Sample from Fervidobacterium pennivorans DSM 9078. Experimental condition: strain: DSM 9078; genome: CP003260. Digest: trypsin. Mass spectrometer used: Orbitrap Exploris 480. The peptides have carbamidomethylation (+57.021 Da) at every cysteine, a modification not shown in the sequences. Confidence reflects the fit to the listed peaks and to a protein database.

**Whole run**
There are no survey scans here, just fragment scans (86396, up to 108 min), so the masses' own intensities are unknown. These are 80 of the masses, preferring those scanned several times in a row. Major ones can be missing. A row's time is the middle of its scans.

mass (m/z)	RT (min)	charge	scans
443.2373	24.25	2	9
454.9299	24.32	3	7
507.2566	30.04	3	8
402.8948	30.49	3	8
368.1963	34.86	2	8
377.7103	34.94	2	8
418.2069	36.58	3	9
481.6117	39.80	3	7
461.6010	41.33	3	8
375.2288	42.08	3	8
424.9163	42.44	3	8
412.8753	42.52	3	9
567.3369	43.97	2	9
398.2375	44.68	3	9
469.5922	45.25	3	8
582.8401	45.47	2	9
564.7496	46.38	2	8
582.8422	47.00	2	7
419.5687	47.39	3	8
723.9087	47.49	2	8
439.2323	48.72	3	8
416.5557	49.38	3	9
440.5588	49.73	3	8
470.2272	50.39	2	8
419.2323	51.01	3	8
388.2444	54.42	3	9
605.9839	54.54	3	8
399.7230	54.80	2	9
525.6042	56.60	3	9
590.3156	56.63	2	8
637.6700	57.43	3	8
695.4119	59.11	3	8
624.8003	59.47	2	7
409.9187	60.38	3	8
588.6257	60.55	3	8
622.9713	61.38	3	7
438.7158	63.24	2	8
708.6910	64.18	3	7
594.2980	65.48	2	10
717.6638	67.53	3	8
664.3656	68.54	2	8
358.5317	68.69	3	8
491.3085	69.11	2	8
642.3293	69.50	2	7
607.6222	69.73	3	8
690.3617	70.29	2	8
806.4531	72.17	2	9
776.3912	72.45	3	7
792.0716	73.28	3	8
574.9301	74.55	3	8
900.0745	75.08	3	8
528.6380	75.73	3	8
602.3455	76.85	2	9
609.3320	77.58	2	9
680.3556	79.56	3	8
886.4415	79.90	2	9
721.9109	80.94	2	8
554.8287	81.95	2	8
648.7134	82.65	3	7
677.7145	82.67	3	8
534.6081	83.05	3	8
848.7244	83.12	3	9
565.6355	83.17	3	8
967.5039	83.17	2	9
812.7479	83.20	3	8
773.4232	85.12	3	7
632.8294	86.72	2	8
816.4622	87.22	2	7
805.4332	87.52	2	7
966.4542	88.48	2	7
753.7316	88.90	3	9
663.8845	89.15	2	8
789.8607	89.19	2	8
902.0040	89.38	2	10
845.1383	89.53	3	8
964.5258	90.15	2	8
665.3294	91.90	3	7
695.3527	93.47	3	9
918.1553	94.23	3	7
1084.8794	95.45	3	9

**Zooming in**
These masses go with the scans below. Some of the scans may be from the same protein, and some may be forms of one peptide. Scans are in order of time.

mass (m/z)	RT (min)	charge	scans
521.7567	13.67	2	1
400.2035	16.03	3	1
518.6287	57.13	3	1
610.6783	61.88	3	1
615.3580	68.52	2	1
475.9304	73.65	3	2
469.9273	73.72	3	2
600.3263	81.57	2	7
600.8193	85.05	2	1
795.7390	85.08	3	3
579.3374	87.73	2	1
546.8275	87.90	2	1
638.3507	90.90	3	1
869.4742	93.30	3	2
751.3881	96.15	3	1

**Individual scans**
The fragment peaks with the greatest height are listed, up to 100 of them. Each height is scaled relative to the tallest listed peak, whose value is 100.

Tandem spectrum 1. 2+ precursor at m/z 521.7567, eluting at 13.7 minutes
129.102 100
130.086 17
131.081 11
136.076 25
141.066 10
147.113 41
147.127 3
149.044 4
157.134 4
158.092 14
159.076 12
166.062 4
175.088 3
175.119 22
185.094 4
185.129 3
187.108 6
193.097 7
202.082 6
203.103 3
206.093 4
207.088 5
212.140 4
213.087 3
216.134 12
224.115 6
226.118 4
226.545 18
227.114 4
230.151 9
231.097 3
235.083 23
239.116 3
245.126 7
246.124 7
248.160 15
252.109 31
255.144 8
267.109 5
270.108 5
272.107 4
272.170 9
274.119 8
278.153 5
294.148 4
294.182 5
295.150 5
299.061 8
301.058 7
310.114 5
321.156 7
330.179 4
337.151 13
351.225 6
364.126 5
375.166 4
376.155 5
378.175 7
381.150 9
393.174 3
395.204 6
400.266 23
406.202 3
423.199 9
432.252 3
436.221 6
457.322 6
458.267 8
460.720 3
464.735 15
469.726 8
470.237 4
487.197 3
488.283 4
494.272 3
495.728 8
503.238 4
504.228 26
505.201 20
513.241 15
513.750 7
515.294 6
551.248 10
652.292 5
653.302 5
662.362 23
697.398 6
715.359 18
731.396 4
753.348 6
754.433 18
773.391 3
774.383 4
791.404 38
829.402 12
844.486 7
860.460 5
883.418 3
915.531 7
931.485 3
Assignments:
- y1-NH3, 158.092
- y1, 175.119
- a2, 224.115
- b2-NH3, 235.083
- b2, 252.109
- y2-NH3, 255.144
- y2, 272.170
- b3-NH3, 364.126
- b3, 381.150
- y3, 400.266
- y7²⁺, 464.735
- prec-NH3²⁺, 513.241
- y4, 515.294
- y5, 662.362
- y6-H2O, 773.391
- y6-NH3, 774.383
- y6, 791.404
Leading candidate: NHEFDKPR, 0.99
From: 5'-nucleotidase/2',3'-cyclic phosphodiesterase-like hydrolase (Ferpe_0915, H9UBY3)

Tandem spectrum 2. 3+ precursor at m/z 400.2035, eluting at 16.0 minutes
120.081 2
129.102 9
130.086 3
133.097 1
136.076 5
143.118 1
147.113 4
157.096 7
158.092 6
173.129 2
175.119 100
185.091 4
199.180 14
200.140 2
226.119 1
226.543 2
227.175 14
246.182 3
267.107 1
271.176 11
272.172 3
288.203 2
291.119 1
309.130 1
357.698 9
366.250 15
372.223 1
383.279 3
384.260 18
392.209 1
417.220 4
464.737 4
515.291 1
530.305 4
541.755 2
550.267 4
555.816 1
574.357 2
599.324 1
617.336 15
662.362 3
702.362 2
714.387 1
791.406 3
Against scan 1, this peptide measures about 156.09 Da heavier. Recurring here: that scan's y1, y2, y4, y5, y6 and y7²⁺.
Assignments:
- Imm-F, 120.081
- a2, 129.102
- b2, 157.096
- y1-NH3, 158.092
- y1, 175.119
- int. HE, 267.107
- y2, 272.172
- int. GNH, 309.130
- y7²⁺, 464.737
- y4, 515.291
- y9-NH3²⁺, 541.755
- y9²⁺, 550.267
- y5, 662.362
- y6, 791.406
Leading candidate: VGNHEFDKPR, 0.99
From: 5'-nucleotidase/2',3'-cyclic phosphodiesterase-like hydrolase (Ferpe_0915, H9UBY3)

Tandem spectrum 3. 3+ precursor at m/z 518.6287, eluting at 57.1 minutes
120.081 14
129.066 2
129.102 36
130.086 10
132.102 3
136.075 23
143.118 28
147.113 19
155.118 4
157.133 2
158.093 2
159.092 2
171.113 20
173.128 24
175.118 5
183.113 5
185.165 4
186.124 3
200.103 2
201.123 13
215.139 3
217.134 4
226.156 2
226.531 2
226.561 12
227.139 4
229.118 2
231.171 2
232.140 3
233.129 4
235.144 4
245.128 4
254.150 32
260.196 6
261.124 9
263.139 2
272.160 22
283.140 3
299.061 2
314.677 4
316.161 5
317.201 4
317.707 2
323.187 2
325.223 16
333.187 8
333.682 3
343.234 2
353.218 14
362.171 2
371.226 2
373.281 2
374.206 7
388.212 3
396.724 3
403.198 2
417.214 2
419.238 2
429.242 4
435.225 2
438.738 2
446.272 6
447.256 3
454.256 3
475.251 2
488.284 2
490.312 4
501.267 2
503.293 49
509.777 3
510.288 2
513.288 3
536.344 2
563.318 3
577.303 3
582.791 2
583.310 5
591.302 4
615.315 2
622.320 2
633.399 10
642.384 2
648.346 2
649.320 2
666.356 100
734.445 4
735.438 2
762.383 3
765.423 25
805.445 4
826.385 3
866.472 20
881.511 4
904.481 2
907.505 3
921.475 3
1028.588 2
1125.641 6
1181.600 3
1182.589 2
Assignments:
- Imm-F, 120.081
- y1-H2O, 129.102
- y1-NH3, 130.086
- Imm-Y, 136.075
- y1, 147.113
- y2, 260.196
- b3-H2O, 283.140
- y5²⁺, 317.201
- y3, 373.281
- b4, 429.242
- b9²⁺, 509.777
- y4, 536.344
- y9²⁺, 563.318
- b10-NH3²⁺, 582.791
- b10²⁺, 591.302
- y5, 633.399
- y6, 734.445
- y7, 881.511
- b8, 921.475
- y8, 1028.588
- y9, 1125.641
- b10, 1181.600
Leading candidate: KDGKPFFTPYIIK, 0.99
From: 5'-nucleotidase/2',3'-cyclic phosphodiesterase-like hydrolase (Ferpe_0915, H9UBY3)

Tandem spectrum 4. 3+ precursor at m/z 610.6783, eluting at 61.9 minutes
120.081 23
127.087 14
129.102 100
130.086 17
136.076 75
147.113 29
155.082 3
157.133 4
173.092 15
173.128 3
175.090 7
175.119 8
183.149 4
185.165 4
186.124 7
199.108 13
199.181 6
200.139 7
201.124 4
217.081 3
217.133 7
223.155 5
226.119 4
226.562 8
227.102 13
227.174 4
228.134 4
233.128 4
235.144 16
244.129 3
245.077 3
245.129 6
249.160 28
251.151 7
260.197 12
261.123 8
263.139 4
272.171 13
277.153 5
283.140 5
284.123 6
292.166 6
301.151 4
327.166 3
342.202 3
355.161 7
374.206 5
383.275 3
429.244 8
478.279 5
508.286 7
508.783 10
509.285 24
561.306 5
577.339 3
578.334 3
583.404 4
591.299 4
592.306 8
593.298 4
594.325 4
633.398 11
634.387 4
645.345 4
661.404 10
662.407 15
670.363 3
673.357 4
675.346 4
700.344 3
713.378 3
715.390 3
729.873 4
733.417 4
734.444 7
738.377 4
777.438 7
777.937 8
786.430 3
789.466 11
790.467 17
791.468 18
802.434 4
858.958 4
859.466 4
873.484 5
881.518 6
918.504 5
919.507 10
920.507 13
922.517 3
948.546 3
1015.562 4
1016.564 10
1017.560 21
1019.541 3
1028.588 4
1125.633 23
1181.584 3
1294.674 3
Compared with scan 3, this peptide measures about 276.15 Da heavier. Recurring here: scan 3's y1, y2, y5, y6, y7, y8 and y9.
Assignments:
- Imm-F, 120.081
- y1-H2O, 129.102
- y1-NH3, 130.086
- Imm-Y, 136.076
- y1, 147.113
- a2, 249.160
- y2, 260.197
- b2, 277.153
- int. KDG, 301.151
- int. PYI, 374.206
- int. KDGK, 429.244
- y5, 633.398
- y6, 734.444
- y13²⁺, 777.438
- y13²⁺ isotope, 777.937
- b7, 802.434
- y14²⁺, 858.958
- y14²⁺ isotope, 859.466
- y7, 881.518
- y8, 1028.588
- y9, 1125.633
- b11, 1294.674
Leading candidate: IYKDGKPFFTPYIIK, 0.99
From: 5'-nucleotidase/2',3'-cyclic phosphodiesterase-like hydrolase (Ferpe_0915, H9UBY3)

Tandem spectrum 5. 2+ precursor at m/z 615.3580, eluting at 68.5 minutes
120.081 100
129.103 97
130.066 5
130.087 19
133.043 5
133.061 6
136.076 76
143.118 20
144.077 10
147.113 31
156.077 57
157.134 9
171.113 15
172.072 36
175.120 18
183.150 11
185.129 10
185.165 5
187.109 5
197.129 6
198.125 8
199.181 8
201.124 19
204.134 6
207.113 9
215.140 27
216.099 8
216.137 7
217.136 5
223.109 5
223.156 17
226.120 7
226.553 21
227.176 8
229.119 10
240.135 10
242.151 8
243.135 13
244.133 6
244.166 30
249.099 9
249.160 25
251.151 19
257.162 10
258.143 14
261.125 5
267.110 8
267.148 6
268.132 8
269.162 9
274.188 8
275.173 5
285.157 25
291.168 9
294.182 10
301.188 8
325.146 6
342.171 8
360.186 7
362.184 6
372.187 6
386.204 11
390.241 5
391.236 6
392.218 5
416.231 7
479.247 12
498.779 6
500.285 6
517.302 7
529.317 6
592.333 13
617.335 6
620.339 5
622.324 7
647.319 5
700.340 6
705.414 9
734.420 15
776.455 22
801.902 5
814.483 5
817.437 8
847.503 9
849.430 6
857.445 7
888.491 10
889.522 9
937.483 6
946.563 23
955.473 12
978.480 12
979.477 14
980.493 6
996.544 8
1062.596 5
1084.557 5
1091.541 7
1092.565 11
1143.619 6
Assignments:
- Imm-F, 120.081
- Imm-Y, 136.076
- y1, 156.077
- y2-H2O, 251.151
- y2, 269.162
- y3, 416.231
- y4, 529.317
- b7, 814.483
Leading candidate: KVNPYVLFLH, 0.70
From: 5'-nucleotidase/2',3'-cyclic phosphodiesterase-like hydrolase (Ferpe_0915, H9UBY3), if the peptide is right

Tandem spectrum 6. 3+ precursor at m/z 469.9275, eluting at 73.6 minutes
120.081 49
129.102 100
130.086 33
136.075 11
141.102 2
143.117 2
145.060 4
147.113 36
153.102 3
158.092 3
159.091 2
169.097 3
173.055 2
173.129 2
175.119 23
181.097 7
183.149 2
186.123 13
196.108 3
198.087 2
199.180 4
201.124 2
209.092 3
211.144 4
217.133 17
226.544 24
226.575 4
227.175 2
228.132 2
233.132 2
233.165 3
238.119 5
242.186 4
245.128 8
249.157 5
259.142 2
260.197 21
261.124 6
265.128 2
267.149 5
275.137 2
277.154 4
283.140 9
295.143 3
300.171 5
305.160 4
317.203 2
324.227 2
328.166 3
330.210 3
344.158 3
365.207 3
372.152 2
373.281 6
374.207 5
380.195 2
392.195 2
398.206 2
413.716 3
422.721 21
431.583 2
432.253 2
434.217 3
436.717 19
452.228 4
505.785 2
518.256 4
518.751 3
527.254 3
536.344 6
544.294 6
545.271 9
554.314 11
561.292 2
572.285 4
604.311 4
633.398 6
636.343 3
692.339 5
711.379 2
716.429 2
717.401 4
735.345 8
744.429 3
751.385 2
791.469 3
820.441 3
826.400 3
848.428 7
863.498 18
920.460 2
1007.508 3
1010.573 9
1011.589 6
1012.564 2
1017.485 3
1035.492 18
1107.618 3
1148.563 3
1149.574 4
Compared with scan 3, this peptide measures about 146.10 Da lighter. The peaks in common include scan 3's y1, y2, y3, y4, y5 and y5²⁺. Moved by the same mass, divided by the ion's charge: that scan's b9²⁺ to 436.717 (b8²⁺ here), b10 to 1035.492 (b9 here), b10²⁺ to 518.256 (b9²⁺ here).
Assignments:
- Imm-F, 120.081
- y1-H2O, 129.102
- y1-NH3, 130.086
- Imm-Y, 136.075
- a2, 145.060
- y1, 147.113
- int. T[Dehydrated]P-CO, 153.102
- b2, 173.055
- int. T[Dehydrated]P, 181.097
- int. GK, 186.123
- int. II-CO, 199.180
- int. PF-CO, 217.133
- int. II, 227.175
- y2-H2O, 242.186
- int. PF, 245.128
- int. YI-CO, 249.157
- y2, 260.197
- int. PY, 261.124
- int. FF-CO, 267.149
- int. YI, 277.154
- b3-H2O, 283.140
- int. FF, 295.143
- y5²⁺, 317.203
- int. FT[Dehydrated]P, 328.166
- int. T[Dehydrated]PY, 344.158
- y3, 373.281
- int. PYI, 374.207
- b4-H2O, 380.195
- int. PFF, 392.195
- b4, 398.206
- y11³⁺, 431.583
- y7²⁺, 432.253
- b8²⁺, 436.717
- y8²⁺, 505.785
- b9²⁺, 518.256
- b5-H2O, 527.254
- y4, 536.344
- b5, 545.271
- y9²⁺, 554.314
- int. PFFT[Dehydrated]P, 572.285
- y5, 633.398
- b6, 692.339
- y6, 716.429
- int. PFFT[Dehydrated]PY, 735.345
- y7, 863.498
- y8, 1010.573
- b9-H2O, 1017.485
- b9, 1035.492
- y9, 1107.618
- b10, 1148.563
- b10 isotope, 1149.574
Leading candidate: DGKPFFT[Dehydrated]PYIIK, 0.90
From: 5'-nucleotidase/2',3'-cyclic phosphodiesterase-like hydrolase (Ferpe_0915, H9UBY3)

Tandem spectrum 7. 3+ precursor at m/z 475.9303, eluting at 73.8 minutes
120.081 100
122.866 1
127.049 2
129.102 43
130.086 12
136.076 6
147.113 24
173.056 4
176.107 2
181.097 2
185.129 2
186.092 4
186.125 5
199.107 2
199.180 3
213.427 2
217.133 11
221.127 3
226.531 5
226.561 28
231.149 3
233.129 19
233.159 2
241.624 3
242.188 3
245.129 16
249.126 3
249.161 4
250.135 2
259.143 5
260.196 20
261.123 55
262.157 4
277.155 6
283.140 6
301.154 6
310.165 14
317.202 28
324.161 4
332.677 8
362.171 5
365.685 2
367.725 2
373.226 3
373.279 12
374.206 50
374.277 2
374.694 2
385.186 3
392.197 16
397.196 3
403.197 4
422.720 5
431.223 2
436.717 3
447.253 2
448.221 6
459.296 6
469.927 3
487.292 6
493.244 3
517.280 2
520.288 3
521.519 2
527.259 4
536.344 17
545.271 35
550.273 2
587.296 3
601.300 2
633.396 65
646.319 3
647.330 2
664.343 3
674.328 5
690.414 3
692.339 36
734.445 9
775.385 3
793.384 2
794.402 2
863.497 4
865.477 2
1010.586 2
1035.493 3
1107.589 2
Relative to scan 6, this peptide measures about 18.01 Da heavier. The peaks in common include scan 6's b5, b6, y1, y2, y3, y4, y5 and y5²⁺. Shifted by that mass, divided by the ion's charge: that scan's b9²⁺ to 527.259, y6 to 734.445.
Assignments:
- Imm-F, 120.081
- y1-H2O, 129.102
- y1-NH3, 130.086
- Imm-Y, 136.076
- y1, 147.113
- b2, 173.056
- int. TP-H2O, 181.097
- int. GK, 186.125
- int. TP, 199.107
- int. PF-CO, 217.133
- int. PY-CO, 233.129
- y2-H2O, 242.188
- int. PF, 245.129
- int. YI-CO, 249.161
- y2, 260.196
- int. PY, 261.123
- int. YI, 277.155
- b3-H2O, 283.140
- b3, 301.154
- y5²⁺, 317.202
- int. TPY, 362.171
- y6²⁺, 367.725
- int. KPF, 373.226
- y3, 373.279
- int. PYI, 374.206
- int. PFF, 392.197
- b7²⁺, 397.196
- b8-H2O²⁺, 436.717
- prec-H2O³⁺, 469.927
- int. PYII, 487.292
- int. PFFT, 493.244
- a5, 517.280
- int. KPFF, 520.288
- b9²⁺, 527.259
- y4, 536.344
- b5, 545.271
- y5, 633.396
- a6, 664.343
- b6-H2O, 674.328
- b6, 692.339
- y6, 734.445
- b7-H2O, 775.385
- b7, 793.384
- y7-H2O, 863.497
- b9-H2O, 1035.493
Leading candidate: DGKPFFTPYIIK, 0.99
From: 5'-nucleotidase/2',3'-cyclic phosphodiesterase-like hydrolase (Ferpe_0915, H9UBY3)

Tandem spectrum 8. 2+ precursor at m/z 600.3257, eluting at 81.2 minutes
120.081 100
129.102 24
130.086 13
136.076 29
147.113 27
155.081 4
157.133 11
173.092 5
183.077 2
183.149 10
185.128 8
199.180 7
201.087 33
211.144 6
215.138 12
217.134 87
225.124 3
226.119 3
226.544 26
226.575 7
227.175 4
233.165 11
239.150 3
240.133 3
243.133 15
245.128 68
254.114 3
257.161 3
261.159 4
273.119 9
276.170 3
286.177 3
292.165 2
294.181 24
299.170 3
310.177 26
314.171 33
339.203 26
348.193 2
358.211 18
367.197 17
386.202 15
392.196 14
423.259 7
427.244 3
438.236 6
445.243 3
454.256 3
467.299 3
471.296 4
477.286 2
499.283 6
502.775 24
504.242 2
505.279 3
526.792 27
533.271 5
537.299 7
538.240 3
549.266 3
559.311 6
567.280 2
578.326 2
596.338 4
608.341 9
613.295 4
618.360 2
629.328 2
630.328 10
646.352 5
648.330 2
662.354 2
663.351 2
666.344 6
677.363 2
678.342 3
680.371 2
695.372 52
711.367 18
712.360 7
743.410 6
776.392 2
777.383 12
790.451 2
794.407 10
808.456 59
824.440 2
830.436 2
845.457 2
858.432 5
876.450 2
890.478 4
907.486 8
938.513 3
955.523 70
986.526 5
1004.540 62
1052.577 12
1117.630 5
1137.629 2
Assignments:
- Imm-F, 120.081
- y1-H2O, 129.102
- y1-NH3, 130.086
- Imm-Y, 136.076
- y1, 147.113
- a2, 217.134
- int. FL-CO, 233.165
- b2, 245.128
- int. FL, 261.159
- int. SAN, 273.119
- y2-H2O, 292.165
- int. ANI, 299.170
- y2, 310.177
- y6²⁺, 348.193
- int. PFL, 358.211
- int. LSAN, 386.202
- b3, 392.196
- y3, 423.259
- int. PFLS, 445.243
- a4, 477.286
- b4, 505.279
- y9²⁺, 526.792
- y4, 537.299
- y5, 608.341
- int. PFLSAN, 630.328
- b6, 663.351
- y6-H2O, 677.363
- y6-NH3, 678.342
- y6, 695.372
- y7-H2O, 790.451
- y7, 808.456
- b8, 890.478
- y8, 955.523
- y9, 1052.577
Leading candidate: FPFLSANIYK, 0.99
From: 5'-nucleotidase/2',3'-cyclic phosphodiesterase-like hydrolase (Ferpe_0915, H9UBY3)

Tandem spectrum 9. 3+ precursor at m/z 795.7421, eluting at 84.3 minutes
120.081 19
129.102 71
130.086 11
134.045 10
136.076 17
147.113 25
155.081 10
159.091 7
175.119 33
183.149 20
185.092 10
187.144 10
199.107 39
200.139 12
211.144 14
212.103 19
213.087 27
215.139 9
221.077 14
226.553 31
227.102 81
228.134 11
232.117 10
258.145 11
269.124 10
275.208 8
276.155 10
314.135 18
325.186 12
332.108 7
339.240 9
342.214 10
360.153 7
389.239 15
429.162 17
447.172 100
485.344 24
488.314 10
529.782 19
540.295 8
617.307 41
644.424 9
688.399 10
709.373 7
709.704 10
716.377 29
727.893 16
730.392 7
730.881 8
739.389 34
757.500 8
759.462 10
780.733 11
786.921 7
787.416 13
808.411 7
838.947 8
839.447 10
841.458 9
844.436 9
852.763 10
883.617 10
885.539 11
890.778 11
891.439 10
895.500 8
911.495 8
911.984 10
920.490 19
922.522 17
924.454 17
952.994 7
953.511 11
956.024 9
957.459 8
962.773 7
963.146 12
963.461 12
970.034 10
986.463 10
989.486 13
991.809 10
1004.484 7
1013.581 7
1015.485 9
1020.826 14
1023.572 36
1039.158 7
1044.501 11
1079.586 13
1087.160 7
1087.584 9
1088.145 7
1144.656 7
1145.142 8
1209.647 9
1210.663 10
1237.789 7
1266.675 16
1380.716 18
Assignments:
- Imm-F, 120.081
- y1, 134.045
- Imm-Y, 136.076
- b2-NH3, 211.144
- y2, 221.077
- b3-NH3, 325.186
- y3-H2O, 332.108
- b3, 342.214
- y4-H2O, 429.162
- y4, 447.172
- b13²⁺, 727.893
- b15²⁺, 841.458
- b17-NH3²⁺, 911.984
- b17²⁺, 920.490
- b18²⁺, 970.034
Leading candidate: KVNPYVLFLHAGDINTGVPESD, 0.90
From: 5'-nucleotidase/2',3'-cyclic phosphodiesterase-like hydrolase (Ferpe_0915, H9UBY3)

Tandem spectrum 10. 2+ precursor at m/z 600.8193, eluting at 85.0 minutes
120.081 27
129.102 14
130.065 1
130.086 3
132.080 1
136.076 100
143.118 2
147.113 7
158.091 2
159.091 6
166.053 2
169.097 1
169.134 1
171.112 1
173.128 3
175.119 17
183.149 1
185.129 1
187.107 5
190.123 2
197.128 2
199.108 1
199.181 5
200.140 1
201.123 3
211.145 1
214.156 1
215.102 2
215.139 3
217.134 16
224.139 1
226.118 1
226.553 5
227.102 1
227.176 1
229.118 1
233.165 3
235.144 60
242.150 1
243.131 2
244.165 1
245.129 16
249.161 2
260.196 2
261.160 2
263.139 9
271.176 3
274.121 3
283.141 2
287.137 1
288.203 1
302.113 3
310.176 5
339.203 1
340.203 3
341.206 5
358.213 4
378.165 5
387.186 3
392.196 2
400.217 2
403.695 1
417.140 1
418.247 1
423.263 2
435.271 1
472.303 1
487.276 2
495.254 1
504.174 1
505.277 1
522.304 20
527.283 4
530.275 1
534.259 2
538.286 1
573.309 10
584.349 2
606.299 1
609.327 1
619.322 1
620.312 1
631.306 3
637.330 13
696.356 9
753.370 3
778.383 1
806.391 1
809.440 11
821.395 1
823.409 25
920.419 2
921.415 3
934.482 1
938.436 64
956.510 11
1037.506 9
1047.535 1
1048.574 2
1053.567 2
Against scan 8, the neutral mass is about 0.99 Da heavier. The peaks in common include that scan's b2, b3, b4, y1, y2 and y3. Shifted by that mass: that scan's y4 to 538.286, y5 to 609.327, y6 to 696.356, y7 to 809.440, y8 to 956.510.
Assignments:
- Imm-F, 120.081
- y1-H2O, 129.102
- y1-NH3, 130.086
- Imm-Y, 136.076
- y1, 147.113
- a2, 217.134
- b2, 245.129
- y2, 310.176
- int. PFL, 358.213
- int. LSAN[Deamidated], 387.186
- b3, 392.196
- y3, 423.263
- b4-H2O, 487.276
- b4, 505.277
- y9²⁺, 527.283
- y4, 538.286
- y5, 609.327
- int. PFLSAN[Deamidated], 631.306
- y6, 696.356
- b7, 778.383
- y7, 809.440
- y8, 956.510
- b9-NH3, 1037.506
- y9, 1053.567
Leading candidate: FPFLSAN[Deamidated]IYK, 0.99
From: 5'-nucleotidase/2',3'-cyclic phosphodiesterase-like hydrolase (Ferpe_0915, H9UBY3)

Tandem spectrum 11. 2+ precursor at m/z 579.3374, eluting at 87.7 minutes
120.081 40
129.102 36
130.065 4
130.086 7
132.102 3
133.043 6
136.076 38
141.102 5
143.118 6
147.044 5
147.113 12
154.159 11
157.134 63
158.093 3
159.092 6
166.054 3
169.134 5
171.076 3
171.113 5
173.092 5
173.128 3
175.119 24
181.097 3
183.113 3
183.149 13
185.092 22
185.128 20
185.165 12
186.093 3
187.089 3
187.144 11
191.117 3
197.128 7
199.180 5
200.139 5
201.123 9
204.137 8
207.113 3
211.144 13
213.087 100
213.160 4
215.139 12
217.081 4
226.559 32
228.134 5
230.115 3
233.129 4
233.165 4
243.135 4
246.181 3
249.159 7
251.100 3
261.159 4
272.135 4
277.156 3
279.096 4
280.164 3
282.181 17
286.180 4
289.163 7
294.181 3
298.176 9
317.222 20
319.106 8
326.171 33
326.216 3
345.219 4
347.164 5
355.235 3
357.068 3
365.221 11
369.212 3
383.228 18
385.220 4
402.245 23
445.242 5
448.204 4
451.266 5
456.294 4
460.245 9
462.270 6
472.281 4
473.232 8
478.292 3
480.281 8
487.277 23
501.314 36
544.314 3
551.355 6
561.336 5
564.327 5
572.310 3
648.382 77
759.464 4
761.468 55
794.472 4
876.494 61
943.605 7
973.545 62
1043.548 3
Assignments:
- Imm-F, 120.081
- a2, 157.134
- y1-NH3, 158.093
- y1, 175.119
- int. LP-CO, 183.149
- int. PD-CO, 185.092
- b2, 185.128
- int. VL-CO, 185.165
- int. LN-CO, 200.139
- int. LP, 211.144
- int. PD, 213.087
- int. VL, 213.160
- int. LN, 228.134
- int. IF-CO, 233.165
- int. IF, 261.159
- y2-NH3, 272.135
- b3, 282.181
- y2, 289.163
- int. LPD, 326.171
- y3-NH3, 385.220
- y3, 402.245
- y8²⁺, 487.277
- y4, 501.314
- int. PDIFV, 572.310
- y5, 648.382
- y6, 761.468
- y7, 876.494
- y8, 973.545
Leading candidate: ALPDIFVLNR, 0.99
From: 5'-nucleotidase/2',3'-cyclic phosphodiesterase-like hydrolase (Ferpe_0915, H9UBY3)

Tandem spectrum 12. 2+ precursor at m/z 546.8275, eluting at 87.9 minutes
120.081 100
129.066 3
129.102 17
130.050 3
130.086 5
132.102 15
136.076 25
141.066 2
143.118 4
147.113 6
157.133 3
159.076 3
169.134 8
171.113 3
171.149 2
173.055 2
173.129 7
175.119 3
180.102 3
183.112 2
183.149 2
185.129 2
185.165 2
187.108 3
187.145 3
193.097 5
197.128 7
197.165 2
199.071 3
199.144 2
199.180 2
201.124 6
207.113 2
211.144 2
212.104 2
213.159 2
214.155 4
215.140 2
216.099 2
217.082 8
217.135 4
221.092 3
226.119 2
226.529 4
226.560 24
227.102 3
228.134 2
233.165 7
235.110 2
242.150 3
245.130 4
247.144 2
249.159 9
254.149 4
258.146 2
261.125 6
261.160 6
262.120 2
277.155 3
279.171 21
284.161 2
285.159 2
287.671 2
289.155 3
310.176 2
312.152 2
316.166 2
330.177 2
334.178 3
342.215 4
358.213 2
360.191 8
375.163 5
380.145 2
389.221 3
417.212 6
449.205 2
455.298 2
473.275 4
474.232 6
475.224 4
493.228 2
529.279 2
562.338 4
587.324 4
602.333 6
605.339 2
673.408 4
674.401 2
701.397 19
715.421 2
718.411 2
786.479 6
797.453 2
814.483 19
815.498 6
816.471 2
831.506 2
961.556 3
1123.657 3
Assignments:
- Imm-F, 120.081
- y1, 132.102
- Imm-Y, 136.076
- b2-NH3, 211.144
- y2-H2O, 261.160
- y2, 279.171
- b3, 342.215
- int. PYV, 360.191
- int. PYVL, 473.275
- int. VNPY, 474.232
- b5, 602.333
- a6, 673.408
- b6, 701.397
- b7-NH3, 797.453
- b7, 814.483
- b8, 961.556
Leading candidate: KVNPYVLFL, 0.95
From: 5'-nucleotidase/2',3'-cyclic phosphodiesterase-like hydrolase (Ferpe_0915, H9UBY3)

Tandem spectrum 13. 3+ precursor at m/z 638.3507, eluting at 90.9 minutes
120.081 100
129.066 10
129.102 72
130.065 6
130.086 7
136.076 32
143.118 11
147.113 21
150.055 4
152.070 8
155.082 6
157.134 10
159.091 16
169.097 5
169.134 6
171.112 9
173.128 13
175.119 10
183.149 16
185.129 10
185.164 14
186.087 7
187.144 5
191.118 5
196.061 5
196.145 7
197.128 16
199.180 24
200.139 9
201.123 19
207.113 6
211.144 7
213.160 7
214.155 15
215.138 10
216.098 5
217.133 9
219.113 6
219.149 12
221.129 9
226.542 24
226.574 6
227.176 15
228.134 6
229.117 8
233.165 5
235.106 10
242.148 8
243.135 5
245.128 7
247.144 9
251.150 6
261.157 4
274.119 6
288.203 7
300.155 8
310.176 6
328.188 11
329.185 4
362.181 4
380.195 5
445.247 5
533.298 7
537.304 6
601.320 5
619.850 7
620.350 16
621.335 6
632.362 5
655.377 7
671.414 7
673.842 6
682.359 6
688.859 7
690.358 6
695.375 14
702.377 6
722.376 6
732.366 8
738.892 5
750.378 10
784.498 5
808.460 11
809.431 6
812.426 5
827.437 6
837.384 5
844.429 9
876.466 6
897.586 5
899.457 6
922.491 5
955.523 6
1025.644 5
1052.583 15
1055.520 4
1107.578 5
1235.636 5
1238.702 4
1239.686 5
Compared with scan 8, the neutral mass is about 713.39 Da heavier. The peaks in common include scan 8's y1, y2, y4, y6, y7, y8 and y9.
Assignments:
- Imm-F, 120.081
- y1-H2O, 129.102
- y1-NH3, 130.086
- Imm-Y, 136.076
- y1, 147.113
- Imm-W, 159.091
- a2, 214.155
- b2, 242.148
- y2, 310.176
- b3, 329.185
- int. PFLS, 445.247
- y4, 537.304
- b10-NH3²⁺, 601.320
- y11-H2O²⁺, 655.377
- b12²⁺, 688.859
- y6, 695.375
- y7, 808.460
- y14-H2O²⁺, 827.437
- b7-NH3, 844.429
- y8, 955.523
- y9, 1052.583
Leading candidate: QISWAKFPFLSANIYK, 0.99
From: 5'-nucleotidase/2',3'-cyclic phosphodiesterase-like hydrolase (Ferpe_0915, H9UBY3)

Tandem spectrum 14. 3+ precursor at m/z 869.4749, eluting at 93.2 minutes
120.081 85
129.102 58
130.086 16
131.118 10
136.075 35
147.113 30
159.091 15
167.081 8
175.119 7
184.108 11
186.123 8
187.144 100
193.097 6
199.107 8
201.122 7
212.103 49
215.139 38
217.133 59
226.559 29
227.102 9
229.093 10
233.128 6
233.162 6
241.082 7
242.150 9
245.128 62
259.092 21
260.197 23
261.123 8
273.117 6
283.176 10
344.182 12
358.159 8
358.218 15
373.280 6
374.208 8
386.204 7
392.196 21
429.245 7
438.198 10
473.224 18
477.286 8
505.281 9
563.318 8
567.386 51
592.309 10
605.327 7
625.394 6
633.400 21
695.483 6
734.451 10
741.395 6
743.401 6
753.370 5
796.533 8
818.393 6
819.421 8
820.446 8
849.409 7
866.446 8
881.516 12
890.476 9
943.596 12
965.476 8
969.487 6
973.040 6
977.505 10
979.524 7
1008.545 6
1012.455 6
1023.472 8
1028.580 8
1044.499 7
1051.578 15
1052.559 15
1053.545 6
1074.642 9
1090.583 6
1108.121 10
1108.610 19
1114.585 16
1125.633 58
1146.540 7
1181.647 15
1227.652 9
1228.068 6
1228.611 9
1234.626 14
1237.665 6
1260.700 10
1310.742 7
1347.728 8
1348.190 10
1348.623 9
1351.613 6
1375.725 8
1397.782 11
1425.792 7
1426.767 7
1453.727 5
Relative to scan 4, this peptide measures about 776.39 Da heavier. Recurring here: that scan's y1, y2, y5, y6, y7, y8 and y9. Shifted by that mass: that scan's b2 to 1053.545 (b9 here).
Assignments:
- Imm-F, 120.081
- y1-H2O, 129.102
- y1-NH3, 130.086
- Imm-Y, 136.075
- y1, 147.113
- int. GK, 186.123
- y3²⁺, 187.144
- int. TP, 199.107
- int. LS, 201.122
- a2, 217.133
- int. PY-CO, 233.128
- b2, 245.128
- y2, 260.197
- int. PY, 261.123
- int. SAN, 273.117
- int. GKP, 283.176
- y3, 373.280
- int. PYI, 374.208
- int. LSAN, 386.204
- b3, 392.196
- int. KDGK, 429.245
- a4, 477.286
- b4, 505.281
- y9²⁺, 563.318
- b5, 592.309
- y5, 633.400
- y6, 734.451
- b13²⁺, 741.395
- y21³⁺, 820.446
- y7, 881.516
- b8, 890.476
- y8, 1028.580
- y18²⁺, 1051.578
- b9, 1053.545
- y19²⁺, 1108.121
- y9-NH3, 1108.610
- y9, 1125.633
- b10, 1181.647
- y11, 1310.742
- y12, 1425.792
Leading candidate: FPFLSANIYKDGKPFFTPYIIK, 0.99
From: 5'-nucleotidase/2',3'-cyclic phosphodiesterase-like hydrolase (Ferpe_0915, H9UBY3)

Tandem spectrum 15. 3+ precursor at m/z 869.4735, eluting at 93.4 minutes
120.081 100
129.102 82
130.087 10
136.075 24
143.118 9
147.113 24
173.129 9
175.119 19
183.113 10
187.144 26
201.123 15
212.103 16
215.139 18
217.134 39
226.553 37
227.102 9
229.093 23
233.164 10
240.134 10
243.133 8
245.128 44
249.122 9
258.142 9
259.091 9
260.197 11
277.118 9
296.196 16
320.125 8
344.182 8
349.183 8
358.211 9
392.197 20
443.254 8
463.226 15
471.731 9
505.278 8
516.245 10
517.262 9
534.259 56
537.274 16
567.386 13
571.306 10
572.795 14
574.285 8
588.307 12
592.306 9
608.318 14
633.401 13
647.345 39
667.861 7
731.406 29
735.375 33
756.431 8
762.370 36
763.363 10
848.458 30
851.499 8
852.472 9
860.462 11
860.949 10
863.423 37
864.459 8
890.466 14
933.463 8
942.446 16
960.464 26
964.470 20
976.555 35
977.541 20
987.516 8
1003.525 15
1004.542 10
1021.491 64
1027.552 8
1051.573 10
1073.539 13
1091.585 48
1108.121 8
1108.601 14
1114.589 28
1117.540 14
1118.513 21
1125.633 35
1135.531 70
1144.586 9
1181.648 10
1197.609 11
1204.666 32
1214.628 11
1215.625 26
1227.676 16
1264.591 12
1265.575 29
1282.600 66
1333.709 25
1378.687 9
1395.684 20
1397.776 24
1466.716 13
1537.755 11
The same precursor as scan 14 and at about the same time. Shared peaks include that scan's b10, y1, y2, y3²⁺, y5, y9, y18²⁺ and y19²⁺.
Assignments:
- Imm-F, 120.081
- y1-H2O, 129.102
- y1-NH3, 130.087
- Imm-Y, 136.075
- y1, 147.113
- y3²⁺, 187.144
- a2, 217.134
- b2, 245.128
- y2, 260.197
- int. PFL, 358.211
- b3, 392.197
- b4, 505.278
- b5, 592.306
- y5, 633.401
- b8, 890.466
- b17²⁺, 987.516
- y18²⁺, 1051.573
- y19²⁺, 1108.121
- y9-NH3, 1108.601
- y9, 1125.633
- b10, 1181.648
Leading candidate: FPFLSANIYKDGKPFFTPYIIK, 0.99
From: 5'-nucleotidase/2',3'-cyclic phosphodiesterase-like hydrolase (Ferpe_0915, H9UBY3)

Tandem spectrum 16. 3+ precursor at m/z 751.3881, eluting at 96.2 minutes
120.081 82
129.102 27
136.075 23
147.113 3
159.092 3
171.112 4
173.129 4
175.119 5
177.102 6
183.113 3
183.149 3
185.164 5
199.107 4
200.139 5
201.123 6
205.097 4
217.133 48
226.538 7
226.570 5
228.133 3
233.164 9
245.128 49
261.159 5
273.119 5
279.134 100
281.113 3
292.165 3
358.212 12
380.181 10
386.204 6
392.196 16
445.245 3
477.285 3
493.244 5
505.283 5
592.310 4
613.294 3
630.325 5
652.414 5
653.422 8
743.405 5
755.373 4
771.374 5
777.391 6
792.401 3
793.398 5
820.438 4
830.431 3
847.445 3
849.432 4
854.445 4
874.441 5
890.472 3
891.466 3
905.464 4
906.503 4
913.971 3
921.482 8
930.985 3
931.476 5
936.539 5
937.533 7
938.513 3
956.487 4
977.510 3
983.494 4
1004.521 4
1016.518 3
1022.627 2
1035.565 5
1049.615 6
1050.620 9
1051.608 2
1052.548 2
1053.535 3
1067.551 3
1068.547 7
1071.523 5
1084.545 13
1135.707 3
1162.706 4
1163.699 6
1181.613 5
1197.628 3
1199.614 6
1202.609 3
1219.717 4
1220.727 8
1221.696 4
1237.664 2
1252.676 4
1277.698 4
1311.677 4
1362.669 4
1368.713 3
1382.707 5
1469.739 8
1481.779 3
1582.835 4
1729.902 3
Relative to scan 15, this peptide measures about 354.26 Da lighter. Shared peaks include that scan's b2, b3, b4, b5 and b8. Shifted by that mass, divided by the ion's charge: scan 15's y9 to 771.374 (y6 here), y18²⁺ to 874.441 (y15²⁺ here), y19²⁺ to 930.985 (y16²⁺ here).
Assignments:
- Imm-F, 120.081
- Imm-Y, 136.075
- int. TP-CO, 171.112
- int. LS-CO, 173.129
- int. LS-H2O, 183.113
- int. TP, 199.107
- int. NI-CO, 200.139
- int. LS, 201.123
- a2, 217.133
- int. NI, 228.133
- int. FL-CO, 233.164
- b2, 245.128
- int. FL, 261.159
- int. SAN, 273.119
- y2, 279.134
- int. YK, 292.165
- int. PFL, 358.212
- y3, 380.181
- int. LSAN, 386.204
- b3, 392.196
- int. PFLS, 445.245
- a4, 477.285
- int. PFFT, 493.244
- b4, 505.283
- b5, 592.310
- int. PFLSAN, 630.325
- y6, 771.374
- b7, 777.391
- b15-H2O²⁺, 854.445
- y15²⁺, 874.441
- b8, 890.472
- y16²⁺, 930.985
- y8, 956.487
- y17²⁺, 1004.521
- b9, 1053.535
- y9, 1071.523
- b10, 1181.613
- y10, 1199.614
- y11, 1362.669
- b13, 1481.779
Leading candidate: FPFLSANIYKDGKPFFTPY, 0.99
From: 5'-nucleotidase/2',3'-cyclic phosphodiesterase-like hydrolase (Ferpe_0915, H9UBY3)

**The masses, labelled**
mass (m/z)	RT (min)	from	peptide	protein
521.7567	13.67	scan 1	NHEFDKPR	5'-nucleotidase/2',3'-cyclic phosphodiesterase-like hydrolase (H9UBY3)
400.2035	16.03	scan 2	VGNHEFDKPR	5'-nucleotidase/2',3'-cyclic phosphodiesterase-like hydrolase (H9UBY3)
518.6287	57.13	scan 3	KDGKPFFTPYIIK	5'-nucleotidase/2',3'-cyclic phosphodiesterase-like hydrolase (H9UBY3)
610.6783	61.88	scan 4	IYKDGKPFFTPYIIK	5'-nucleotidase/2',3'-cyclic phosphodiesterase-like hydrolase (H9UBY3)
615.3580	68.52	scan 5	KVNPYVLFLH (uncertain)	5'-nucleotidase/2',3'-cyclic phosphodiesterase-like hydrolase (H9UBY3), if the peptide is right
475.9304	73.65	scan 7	DGKPFFTPYIIK	5'-nucleotidase/2',3'-cyclic phosphodiesterase-like hydrolase (H9UBY3)
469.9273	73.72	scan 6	DGKPFFT[Dehydrated]PYIIK	5'-nucleotidase/2',3'-cyclic phosphodiesterase-like hydrolase (H9UBY3)
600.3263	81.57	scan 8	FPFLSANIYK	5'-nucleotidase/2',3'-cyclic phosphodiesterase-like hydrolase (H9UBY3)
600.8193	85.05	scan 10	FPFLSAN[Deamidated]IYK	5'-nucleotidase/2',3'-cyclic phosphodiesterase-like hydrolase (H9UBY3)
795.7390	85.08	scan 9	KVNPYVLFLHAGDINTGVPESD	5'-nucleotidase/2',3'-cyclic phosphodiesterase-like hydrolase (H9UBY3)
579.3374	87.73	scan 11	ALPDIFVLNR	5'-nucleotidase/2',3'-cyclic phosphodiesterase-like hydrolase (H9UBY3)
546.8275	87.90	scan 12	KVNPYVLFL	5'-nucleotidase/2',3'-cyclic phosphodiesterase-like hydrolase (H9UBY3)
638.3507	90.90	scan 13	QISWAKFPFLSANIYK	5'-nucleotidase/2',3'-cyclic phosphodiesterase-like hydrolase (H9UBY3)
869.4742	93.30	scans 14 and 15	FPFLSANIYKDGKPFFTPYIIK	5'-nucleotidase/2',3'-cyclic phosphodiesterase-like hydrolase (H9UBY3)
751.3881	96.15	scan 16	FPFLSANIYKDGKPFFTPY	5'-nucleotidase/2',3'-cyclic phosphodiesterase-like hydrolase (H9UBY3)

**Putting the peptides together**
- Scans 1, 2, 3, 4, 6, 7, 8, 9, 10, 11, 12, 13, 14, 15 and 16: 12 peptides of 5'-nucleotidase/2',3'-cyclic phosphodiesterase-like hydrolase (Ferpe_0915, H9UBY3). These scans cover residues 59-80, 84-93, 101-110 and 116-143 of its 508 residues. Scan 5 may belong here too.